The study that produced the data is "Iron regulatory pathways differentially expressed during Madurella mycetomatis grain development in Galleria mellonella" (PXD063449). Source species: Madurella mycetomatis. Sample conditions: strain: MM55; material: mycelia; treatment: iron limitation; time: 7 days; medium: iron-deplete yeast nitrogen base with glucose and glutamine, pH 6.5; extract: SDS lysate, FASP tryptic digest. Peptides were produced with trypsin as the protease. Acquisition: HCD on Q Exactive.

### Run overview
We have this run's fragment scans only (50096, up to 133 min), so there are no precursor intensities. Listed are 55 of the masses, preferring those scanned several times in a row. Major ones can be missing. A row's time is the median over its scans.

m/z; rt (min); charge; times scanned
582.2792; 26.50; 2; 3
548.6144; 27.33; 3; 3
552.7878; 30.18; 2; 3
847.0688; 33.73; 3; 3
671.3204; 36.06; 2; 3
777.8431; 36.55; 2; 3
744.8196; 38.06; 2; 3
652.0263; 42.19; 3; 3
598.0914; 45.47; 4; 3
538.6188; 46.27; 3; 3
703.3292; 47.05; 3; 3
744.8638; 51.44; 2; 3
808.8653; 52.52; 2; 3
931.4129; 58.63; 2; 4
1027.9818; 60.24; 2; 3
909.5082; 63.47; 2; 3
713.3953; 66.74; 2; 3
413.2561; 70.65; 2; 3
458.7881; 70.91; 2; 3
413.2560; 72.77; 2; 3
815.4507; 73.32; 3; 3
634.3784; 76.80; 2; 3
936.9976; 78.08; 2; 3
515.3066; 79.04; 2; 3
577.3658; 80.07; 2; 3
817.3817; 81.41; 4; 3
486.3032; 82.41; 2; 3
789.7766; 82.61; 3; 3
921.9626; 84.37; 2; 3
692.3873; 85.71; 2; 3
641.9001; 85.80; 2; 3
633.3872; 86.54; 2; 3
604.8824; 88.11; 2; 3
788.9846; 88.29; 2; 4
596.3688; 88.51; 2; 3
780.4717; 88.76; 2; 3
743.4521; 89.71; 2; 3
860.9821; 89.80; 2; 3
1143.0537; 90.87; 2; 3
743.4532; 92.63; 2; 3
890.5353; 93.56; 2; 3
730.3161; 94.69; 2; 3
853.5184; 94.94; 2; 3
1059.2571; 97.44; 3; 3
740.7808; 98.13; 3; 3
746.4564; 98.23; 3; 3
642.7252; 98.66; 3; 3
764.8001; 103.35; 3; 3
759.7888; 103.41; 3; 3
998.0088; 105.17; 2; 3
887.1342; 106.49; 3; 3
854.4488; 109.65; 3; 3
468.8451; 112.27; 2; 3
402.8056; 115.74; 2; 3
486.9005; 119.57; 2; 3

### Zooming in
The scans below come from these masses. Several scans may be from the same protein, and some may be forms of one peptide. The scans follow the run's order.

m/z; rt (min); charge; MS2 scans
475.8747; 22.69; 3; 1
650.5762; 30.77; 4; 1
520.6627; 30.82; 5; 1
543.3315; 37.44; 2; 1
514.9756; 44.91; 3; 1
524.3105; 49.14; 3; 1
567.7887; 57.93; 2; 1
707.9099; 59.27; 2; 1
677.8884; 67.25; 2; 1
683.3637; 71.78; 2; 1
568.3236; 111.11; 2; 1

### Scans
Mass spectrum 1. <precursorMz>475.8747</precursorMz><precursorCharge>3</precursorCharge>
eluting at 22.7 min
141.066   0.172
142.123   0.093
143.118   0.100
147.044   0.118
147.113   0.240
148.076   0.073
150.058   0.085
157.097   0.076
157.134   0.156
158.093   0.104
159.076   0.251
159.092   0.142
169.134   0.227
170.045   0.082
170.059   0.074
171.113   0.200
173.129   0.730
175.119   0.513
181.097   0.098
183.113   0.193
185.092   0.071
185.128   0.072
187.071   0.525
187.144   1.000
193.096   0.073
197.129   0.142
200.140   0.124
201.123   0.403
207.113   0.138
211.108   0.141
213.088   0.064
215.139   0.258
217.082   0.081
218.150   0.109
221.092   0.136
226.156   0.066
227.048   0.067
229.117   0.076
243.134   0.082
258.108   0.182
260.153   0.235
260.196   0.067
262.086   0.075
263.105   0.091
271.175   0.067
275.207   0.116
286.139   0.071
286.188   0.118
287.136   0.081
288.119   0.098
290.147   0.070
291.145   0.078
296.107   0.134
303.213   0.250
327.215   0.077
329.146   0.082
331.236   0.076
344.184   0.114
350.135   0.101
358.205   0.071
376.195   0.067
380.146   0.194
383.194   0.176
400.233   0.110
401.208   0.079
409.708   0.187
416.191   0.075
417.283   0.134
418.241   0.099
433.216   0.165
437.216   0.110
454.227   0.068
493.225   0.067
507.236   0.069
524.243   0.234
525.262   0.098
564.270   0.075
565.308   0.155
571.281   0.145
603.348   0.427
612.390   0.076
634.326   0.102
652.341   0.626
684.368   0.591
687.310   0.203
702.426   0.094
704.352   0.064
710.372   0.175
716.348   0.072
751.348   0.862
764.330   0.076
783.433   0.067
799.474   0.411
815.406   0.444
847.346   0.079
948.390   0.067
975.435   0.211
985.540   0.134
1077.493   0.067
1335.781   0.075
Candidate sequences:
* YGETC[+57.0215]YSFDRK (very strong)
Explained peaks: 147.113: y1, 193.096: a2, 221.092: b2, 286.188: y2-NH3, 303.213: y2, 350.135: b3, 400.233: y3-H2O, 418.241: y3, 565.308: y4, 634.326: y5-H2O, 652.341: y5, 815.406: y6, 975.435: y7

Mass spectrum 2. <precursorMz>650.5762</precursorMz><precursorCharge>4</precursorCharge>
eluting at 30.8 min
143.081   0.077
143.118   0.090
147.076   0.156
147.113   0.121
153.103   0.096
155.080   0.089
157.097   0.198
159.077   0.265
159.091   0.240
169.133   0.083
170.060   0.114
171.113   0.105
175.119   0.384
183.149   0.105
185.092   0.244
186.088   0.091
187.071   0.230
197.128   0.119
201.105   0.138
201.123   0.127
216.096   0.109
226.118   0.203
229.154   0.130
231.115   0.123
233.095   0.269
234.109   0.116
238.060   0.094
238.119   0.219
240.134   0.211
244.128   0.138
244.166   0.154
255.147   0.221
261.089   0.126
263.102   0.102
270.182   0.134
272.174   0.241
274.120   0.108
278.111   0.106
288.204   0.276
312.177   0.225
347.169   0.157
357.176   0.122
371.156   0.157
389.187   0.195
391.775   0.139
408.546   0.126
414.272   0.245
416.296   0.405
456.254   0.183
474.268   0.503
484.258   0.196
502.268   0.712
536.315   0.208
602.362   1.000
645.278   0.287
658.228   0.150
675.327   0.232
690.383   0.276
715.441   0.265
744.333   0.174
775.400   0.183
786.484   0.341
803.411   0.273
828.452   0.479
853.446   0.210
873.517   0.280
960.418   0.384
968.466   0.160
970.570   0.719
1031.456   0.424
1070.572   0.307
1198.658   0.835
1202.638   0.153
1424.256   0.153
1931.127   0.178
Candidate sequences:
* MEKLPSADGDDNKPMPSAIGELRK (strong)
Explained peaks: 147.113: y1, 186.088: b3-H2O++, 233.095: a2, 261.089: b2, 371.156: int(PSAD), 389.187: b3, 416.296: y3, 456.254: int(GELR), 484.258: b4-H2O, 502.268: b4, 602.362: y5, 715.441: y6, 786.484: y7, 873.517: y8, 970.570: y9, 1198.658: y11

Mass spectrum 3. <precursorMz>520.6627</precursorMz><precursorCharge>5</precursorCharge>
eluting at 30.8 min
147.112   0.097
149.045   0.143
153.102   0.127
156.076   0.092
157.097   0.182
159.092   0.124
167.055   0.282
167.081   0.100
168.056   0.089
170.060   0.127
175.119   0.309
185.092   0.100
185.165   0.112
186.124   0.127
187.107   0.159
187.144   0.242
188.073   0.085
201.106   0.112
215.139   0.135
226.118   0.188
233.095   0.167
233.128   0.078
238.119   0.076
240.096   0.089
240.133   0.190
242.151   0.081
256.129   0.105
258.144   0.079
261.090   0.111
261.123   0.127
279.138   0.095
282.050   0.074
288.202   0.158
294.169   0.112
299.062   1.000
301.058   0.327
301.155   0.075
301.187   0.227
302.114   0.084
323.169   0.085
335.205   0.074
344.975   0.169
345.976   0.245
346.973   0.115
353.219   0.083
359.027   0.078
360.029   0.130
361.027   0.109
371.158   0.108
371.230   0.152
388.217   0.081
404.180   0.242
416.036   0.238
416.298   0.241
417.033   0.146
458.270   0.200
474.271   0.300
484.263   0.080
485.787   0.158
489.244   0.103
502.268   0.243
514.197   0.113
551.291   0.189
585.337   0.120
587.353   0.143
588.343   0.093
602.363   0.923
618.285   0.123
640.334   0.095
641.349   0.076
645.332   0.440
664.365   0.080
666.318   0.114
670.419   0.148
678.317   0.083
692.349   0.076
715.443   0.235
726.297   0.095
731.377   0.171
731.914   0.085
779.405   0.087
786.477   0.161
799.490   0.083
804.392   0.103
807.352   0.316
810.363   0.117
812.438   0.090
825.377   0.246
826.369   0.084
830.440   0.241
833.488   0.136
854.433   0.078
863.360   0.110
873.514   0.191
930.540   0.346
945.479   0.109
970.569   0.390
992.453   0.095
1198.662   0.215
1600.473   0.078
Same neutral mass as scan 2, in a different charge state and at about the same time. Shared peaks include scan 2's y1, y3, y5, y6, y7, y8, y9 and y11.
Candidate sequences:
* MEKLPSADGDDNKPMPSAIGELRK (strong)
Explained peaks: 147.112: y1, 233.095: a2, 238.119: int(PSA-H2O), 242.151: int(AIG), 256.129: int(PSA), 261.090: b2, 353.219: int(EKL-H2O), 371.158: int(PSAD), 371.230: int(EKL), 416.298: y3, 474.271: a4, 484.263: b4-H2O, 485.787: y9++, 502.268: b4, 585.337: y5-NH3, 602.363: y5, 715.443: y6, 786.477: y7, 873.514: y8, 970.569: y9, 1198.662: y11

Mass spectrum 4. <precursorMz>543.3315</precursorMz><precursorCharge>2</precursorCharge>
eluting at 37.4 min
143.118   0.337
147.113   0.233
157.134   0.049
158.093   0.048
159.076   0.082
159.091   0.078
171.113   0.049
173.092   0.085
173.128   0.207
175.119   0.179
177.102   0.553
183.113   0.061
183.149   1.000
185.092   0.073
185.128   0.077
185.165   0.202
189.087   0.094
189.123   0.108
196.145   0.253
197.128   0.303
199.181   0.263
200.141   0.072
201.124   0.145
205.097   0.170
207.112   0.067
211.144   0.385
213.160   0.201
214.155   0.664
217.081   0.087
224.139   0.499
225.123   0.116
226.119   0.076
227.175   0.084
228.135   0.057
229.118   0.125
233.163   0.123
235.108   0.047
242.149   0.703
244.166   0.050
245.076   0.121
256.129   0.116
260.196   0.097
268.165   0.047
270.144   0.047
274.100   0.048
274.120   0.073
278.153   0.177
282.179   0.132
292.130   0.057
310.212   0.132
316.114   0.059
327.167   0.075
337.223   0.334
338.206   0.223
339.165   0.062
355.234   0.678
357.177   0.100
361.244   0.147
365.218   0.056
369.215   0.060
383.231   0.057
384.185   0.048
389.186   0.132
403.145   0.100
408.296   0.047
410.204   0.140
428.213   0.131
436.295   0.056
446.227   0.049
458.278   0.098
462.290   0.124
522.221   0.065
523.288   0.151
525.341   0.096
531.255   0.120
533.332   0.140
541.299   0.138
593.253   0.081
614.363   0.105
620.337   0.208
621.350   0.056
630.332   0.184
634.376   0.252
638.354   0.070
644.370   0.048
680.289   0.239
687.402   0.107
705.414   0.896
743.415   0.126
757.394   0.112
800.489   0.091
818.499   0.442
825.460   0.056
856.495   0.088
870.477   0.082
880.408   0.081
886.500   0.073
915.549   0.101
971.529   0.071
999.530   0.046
Candidate sequences:
* GIPLATATTIK (very strong)
Explained peaks: 143.118: a2, 147.113: y1, 171.113: b2, 260.196: y2, 268.165: b3, 361.244: y3, 458.278: y9++, 462.290: y4, 533.332: y5, 634.376: y6, 687.402: y7-H2O, 705.414: y7, 800.489: y8-H2O, 818.499: y8, 915.549: y9

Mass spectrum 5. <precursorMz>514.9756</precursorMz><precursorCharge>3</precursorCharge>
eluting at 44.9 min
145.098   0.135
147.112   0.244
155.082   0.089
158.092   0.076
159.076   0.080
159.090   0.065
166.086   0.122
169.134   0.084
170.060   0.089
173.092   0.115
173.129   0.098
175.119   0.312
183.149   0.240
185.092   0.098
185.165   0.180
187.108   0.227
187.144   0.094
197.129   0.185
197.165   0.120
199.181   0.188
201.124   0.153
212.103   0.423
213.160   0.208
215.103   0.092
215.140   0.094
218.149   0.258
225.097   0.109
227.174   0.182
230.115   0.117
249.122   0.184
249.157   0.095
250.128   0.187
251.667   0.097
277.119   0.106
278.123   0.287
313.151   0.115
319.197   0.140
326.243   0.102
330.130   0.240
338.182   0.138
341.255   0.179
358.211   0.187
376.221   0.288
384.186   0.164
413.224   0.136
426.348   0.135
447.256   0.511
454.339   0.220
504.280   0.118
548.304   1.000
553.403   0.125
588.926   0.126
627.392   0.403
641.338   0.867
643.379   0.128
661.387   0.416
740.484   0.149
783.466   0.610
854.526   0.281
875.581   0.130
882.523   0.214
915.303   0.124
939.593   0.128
Candidate sequences:
* KVLIVDDVITAGTAK (very strong)
Explained peaks: 147.112: y1, 201.124: y2-NH3, 212.103: int(TAG-H2O), 218.149: y2, 230.115: int(TAG), 319.197: y3, 326.243: int(VLI), 330.130: int(VDD), 341.255: b3, 358.211: y4-H2O, 376.221: y4, 447.256: y5, 454.339: b4, 548.304: y6, 553.403: b5, 643.379: y7-H2O, 661.387: y7, 783.466: b7, 882.523: b8

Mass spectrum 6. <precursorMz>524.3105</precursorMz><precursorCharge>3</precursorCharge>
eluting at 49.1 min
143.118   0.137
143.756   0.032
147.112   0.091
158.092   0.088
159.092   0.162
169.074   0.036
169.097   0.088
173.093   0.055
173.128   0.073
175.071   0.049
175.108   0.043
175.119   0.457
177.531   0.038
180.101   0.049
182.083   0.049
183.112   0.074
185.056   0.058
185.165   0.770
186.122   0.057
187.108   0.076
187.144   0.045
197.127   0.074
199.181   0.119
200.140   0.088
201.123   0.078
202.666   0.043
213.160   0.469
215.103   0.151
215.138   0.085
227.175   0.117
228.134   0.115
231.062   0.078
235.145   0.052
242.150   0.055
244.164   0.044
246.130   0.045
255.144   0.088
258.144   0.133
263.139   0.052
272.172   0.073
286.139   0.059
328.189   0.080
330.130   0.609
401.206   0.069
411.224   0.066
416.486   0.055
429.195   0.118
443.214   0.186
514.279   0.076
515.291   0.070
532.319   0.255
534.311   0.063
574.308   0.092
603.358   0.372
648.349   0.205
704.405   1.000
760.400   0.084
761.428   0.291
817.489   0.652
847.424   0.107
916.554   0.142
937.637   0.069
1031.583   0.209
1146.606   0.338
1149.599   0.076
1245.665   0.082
Candidate sequences:
* VLIVDDVITAGTAKR (very strong)
Explained peaks: 158.092: y1-NH3, 173.093: int(TA), 175.119: y1, 185.165: a2, 187.108: int(VD-CO), 187.144: int(IT-CO), 197.127: int(IT-H2O), 199.181: int(LI-CO), 200.140: int(AK), 213.160: b2, 215.103: int(VD), 215.138: int(IT), 227.175: int(LI), 231.062: int(DD), 328.189: int(IVD), 330.130: int(VDD), 429.195: int(VDDV), 443.214: int(IVDD), 515.291: y5-NH3, 532.319: y5, 603.358: y6, 704.405: y7, 817.489: y8, 916.554: y9, 1031.583: y10, 1146.606: y11, 1245.665: y12

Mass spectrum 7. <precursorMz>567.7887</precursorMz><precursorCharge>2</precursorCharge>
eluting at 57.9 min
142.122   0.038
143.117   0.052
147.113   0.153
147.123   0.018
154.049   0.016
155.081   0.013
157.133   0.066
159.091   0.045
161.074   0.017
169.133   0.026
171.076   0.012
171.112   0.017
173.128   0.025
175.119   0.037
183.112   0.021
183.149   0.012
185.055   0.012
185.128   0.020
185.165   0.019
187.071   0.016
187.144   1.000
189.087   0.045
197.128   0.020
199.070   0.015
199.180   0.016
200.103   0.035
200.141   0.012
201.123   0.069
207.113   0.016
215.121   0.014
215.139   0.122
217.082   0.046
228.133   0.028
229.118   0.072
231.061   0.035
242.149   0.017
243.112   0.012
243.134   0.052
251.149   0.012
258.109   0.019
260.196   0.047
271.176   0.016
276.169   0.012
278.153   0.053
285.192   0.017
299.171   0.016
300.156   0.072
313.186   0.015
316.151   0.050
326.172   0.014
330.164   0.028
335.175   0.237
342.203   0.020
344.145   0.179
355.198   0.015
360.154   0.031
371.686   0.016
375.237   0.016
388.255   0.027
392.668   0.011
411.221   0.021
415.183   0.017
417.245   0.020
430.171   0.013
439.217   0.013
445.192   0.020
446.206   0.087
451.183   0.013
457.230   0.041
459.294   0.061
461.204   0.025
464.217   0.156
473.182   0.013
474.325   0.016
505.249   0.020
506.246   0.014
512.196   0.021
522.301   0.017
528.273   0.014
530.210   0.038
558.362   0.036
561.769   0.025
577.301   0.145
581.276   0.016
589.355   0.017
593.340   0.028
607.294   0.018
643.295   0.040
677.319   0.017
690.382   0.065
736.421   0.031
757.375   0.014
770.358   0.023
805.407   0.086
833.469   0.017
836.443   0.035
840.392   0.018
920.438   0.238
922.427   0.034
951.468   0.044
Candidate sequences:
* TLDDIIEGMK (very strong)
Explained peaks: 147.113: y1, 187.071: int(EG), 187.144: a2, 197.128: b2-H2O, 201.123: int(LD-CO), 215.139: b2, 229.118: int(LD), 231.061: int(DD), 243.134: int(IE), 278.153: y2, 300.156: int(IEG), 330.164: b3, 335.175: y3, 342.203: int(DII), 344.145: int(LDD), 445.192: b4, 446.206: y4-H2O, 457.230: int(LDDI), 464.217: y4, 577.301: y5, 690.382: y6, 805.407: y7, 920.438: y8

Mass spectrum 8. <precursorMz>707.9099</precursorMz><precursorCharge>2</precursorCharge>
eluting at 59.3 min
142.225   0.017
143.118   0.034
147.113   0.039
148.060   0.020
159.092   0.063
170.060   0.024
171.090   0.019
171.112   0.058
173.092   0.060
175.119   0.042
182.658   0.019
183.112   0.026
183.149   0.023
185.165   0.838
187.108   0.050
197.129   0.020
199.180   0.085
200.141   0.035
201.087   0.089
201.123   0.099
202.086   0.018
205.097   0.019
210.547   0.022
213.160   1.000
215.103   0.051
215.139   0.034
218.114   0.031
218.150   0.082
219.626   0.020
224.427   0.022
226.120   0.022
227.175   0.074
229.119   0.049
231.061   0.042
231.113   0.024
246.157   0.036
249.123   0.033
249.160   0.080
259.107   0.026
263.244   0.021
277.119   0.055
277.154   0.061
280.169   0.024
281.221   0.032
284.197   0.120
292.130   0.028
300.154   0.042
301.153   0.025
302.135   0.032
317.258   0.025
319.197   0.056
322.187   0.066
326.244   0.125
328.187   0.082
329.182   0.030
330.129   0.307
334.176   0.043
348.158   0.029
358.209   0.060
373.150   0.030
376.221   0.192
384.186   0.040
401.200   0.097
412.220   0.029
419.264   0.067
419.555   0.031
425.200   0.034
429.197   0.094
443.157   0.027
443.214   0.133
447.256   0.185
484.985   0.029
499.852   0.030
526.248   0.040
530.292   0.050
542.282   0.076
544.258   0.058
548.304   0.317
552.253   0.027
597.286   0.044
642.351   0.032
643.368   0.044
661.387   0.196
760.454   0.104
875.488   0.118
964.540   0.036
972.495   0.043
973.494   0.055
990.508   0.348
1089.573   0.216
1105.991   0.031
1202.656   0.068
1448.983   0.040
Compared with scan 5, the neutral mass is about 128.10 Da lighter. Shared peaks include scan 5's y1, y2, y3, y4, y5, y6 and y7. Shifted by that mass: that scan's b3 to 213.160 (b2 here), b4 to 326.244 (b3 here).
Candidate sequences:
* VLIVDDVITAGTAK (very strong)
Explained peaks: 147.113: y1, 173.092: int(TA), 185.165: a2, 187.108: int(VD-CO), 197.129: int(IT-H2O), 199.180: int(LI-CO), 200.141: y2-H2O, 201.123: y2-NH3, 213.160: b2, 215.103: int(VD), 215.139: int(IT), 218.150: y2, 227.175: int(LI), 231.061: int(DD), 301.153: int(AGTA), 319.197: y3, 322.187: y7-H2O++, 326.244: b3, 328.187: int(IVD), 330.129: int(VDD), 358.209: y4-H2O, 376.221: y4, 429.197: int(VDDV), 443.214: int(IVDD), 447.256: y5, 530.292: y6-H2O, 548.304: y6, 661.387: y7, 760.454: y8, 875.488: y9, 972.495: y10-H2O, 973.494: y10-NH3, 990.508: y10, 1089.573: y11, 1202.656: y12

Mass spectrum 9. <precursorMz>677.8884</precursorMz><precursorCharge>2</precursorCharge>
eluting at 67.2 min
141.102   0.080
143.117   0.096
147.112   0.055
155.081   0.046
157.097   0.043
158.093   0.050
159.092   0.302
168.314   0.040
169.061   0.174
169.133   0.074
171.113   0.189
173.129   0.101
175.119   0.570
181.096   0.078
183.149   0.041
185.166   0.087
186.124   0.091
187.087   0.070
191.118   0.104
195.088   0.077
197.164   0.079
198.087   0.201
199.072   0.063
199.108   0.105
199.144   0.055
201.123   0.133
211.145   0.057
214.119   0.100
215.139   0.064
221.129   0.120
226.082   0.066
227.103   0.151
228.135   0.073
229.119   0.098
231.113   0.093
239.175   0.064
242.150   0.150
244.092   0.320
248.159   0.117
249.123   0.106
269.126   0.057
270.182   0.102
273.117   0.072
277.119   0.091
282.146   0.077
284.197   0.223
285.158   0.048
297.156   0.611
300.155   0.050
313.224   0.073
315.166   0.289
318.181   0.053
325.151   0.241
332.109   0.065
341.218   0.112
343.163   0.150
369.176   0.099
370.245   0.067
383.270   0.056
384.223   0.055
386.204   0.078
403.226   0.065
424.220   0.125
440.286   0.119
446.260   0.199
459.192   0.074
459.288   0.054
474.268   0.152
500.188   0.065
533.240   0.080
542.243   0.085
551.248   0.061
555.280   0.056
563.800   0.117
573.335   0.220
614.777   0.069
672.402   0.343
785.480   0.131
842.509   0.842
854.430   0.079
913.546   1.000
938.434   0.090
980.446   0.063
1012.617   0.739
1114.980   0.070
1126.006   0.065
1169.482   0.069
Candidate sequences:
* EGGVVAGIVVALDR (very strong)
Explained peaks: 143.117: int(VA-CO), 157.097: int(GV), 158.093: y1-NH3, 169.061: b2-H2O, 171.113: int(VA), 175.119: y1, 199.144: int(VV), 201.123: int(LD-CO), 214.119: int(GGV), 226.082: b3-H2O, 228.135: int(VAG), 229.119: int(LD), 242.150: int(AGI), 244.092: b3, 270.182: int(VVA), 273.117: y2-NH3, 284.197: int(VAL), 300.155: int(ALD), 315.166: a4, 325.151: b4-H2O, 341.218: int(VAGI), 343.163: b4, 386.204: y3-NH3, 403.226: y3, 424.220: b5-H2O, 474.268: y4, 573.335: y5, 672.402: y6, 785.480: y7, 842.509: y8, 913.546: y9, 1012.617: y10

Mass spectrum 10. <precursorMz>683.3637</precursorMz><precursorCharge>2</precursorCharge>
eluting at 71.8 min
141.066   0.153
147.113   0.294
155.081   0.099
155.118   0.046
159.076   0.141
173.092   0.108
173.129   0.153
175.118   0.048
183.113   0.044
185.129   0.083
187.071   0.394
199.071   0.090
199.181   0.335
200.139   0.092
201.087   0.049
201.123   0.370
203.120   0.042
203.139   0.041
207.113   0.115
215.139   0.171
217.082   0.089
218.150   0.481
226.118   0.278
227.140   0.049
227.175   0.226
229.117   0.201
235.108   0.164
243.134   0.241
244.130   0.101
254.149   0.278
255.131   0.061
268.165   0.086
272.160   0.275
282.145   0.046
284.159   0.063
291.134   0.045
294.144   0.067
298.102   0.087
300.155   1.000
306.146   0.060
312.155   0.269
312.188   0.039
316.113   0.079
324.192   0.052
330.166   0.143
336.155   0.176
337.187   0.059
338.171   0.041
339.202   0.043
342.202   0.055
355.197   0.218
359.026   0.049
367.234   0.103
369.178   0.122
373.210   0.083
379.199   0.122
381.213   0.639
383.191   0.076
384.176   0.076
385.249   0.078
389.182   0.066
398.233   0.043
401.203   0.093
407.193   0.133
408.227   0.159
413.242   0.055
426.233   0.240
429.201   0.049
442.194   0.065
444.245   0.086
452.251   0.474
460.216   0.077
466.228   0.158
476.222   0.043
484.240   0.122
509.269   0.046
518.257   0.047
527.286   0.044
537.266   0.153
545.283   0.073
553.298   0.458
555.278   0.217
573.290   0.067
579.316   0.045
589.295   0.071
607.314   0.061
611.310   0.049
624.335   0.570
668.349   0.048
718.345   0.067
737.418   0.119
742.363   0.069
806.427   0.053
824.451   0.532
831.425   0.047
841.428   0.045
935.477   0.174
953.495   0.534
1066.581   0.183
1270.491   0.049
Candidate sequences:
* ADLLESIATAYAK (very strong)
Explained peaks: 147.113: y1, 155.081: int(AT-H2O), 159.076: a2, 173.092: int(AT), 185.129: int(IA), 187.071: b2, 199.071: int(ES-H2O), 199.181: int(LL-CO), 200.139: y2-H2O, 201.123: y2-NH3, 207.113: int(AY-CO), 215.139: int(LE-CO), 217.082: int(ES), 218.150: y2, 226.118: int(ATA-H2O), 227.175: int(LL), 229.117: int(DL), 235.108: int(AY), 243.134: int(LE), 244.130: int(ATA), 272.160: a3, 282.145: b3-H2O, 300.155: b3, 306.146: int(AYA), 312.155: int(LES-H2O), 330.166: int(LES), 336.155: int(TAY), 342.202: int(DLL), 373.210: int(SIAT), 381.213: y3, 401.203: int(ESIA), 407.193: int(ATAY), 413.242: b4, 452.251: y4, 553.298: y5, 607.314: y6-NH3, 611.310: b6-H2O, 624.335: y6, 737.418: y7, 824.451: y8, 935.477: y9-H2O, 953.495: y9, 1066.581: y10

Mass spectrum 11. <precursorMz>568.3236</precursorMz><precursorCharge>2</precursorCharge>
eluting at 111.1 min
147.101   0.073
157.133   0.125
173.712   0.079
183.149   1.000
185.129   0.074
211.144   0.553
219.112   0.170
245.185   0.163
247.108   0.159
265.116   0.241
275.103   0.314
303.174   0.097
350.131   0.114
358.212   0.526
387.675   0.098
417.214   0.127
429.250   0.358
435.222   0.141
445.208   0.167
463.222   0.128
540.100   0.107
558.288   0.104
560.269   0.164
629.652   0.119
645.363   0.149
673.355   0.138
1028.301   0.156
Candidate sequences:
* EYGLPIFAIL (very strong)
Explained peaks: 245.185: y2, 265.116: a2, 275.103: b2-H2O, 350.131: b3, 358.212: int(PIF), 429.250: int(PIFA), 435.222: a4, 445.208: b4-H2O, 463.222: b4, 560.269: b5, 645.363: a6, 673.355: b6

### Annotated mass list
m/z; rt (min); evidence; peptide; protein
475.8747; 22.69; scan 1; YGETC[+57.0215]YSFDRK; Orotate phosphoribosyltransferase (A0A175W272)
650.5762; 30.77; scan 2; MEKLPSADGDDNKPMPSAIGELRK; Orotate phosphoribosyltransferase (A0A175W272)
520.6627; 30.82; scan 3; MEKLPSADGDDNKPMPSAIGELRK; Orotate phosphoribosyltransferase (A0A175W272)
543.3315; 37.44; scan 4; GIPLATATTIK; Orotate phosphoribosyltransferase (A0A175W272)
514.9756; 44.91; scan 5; KVLIVDDVITAGTAK; Orotate phosphoribosyltransferase (A0A175W272)
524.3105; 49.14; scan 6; VLIVDDVITAGTAKR; Orotate phosphoribosyltransferase (A0A175W272)
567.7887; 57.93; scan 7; TLDDIIEGMK; Orotate phosphoribosyltransferase (A0A175W272)
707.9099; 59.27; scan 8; VLIVDDVITAGTAK; Orotate phosphoribosyltransferase (A0A175W272)
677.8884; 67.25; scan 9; EGGVVAGIVVALDR; Orotate phosphoribosyltransferase (A0A175W272)
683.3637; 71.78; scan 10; ADLLESIATAYAK; Orotate phosphoribosyltransferase (A0A175W272)
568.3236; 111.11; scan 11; EYGLPIFAIL; Orotate phosphoribosyltransferase (A0A175W272)

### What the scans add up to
- Scans 1, 2, 3, 4, 5, 6, 7, 8, 9, 10 and 11: 10 peptides of Orotate phosphoribosyltransferase (MMYC01_205553, A0A175W272). These scans cover residues 46-58, 81-91, 100-110, 130-145 and 154-211 of its 233 residues.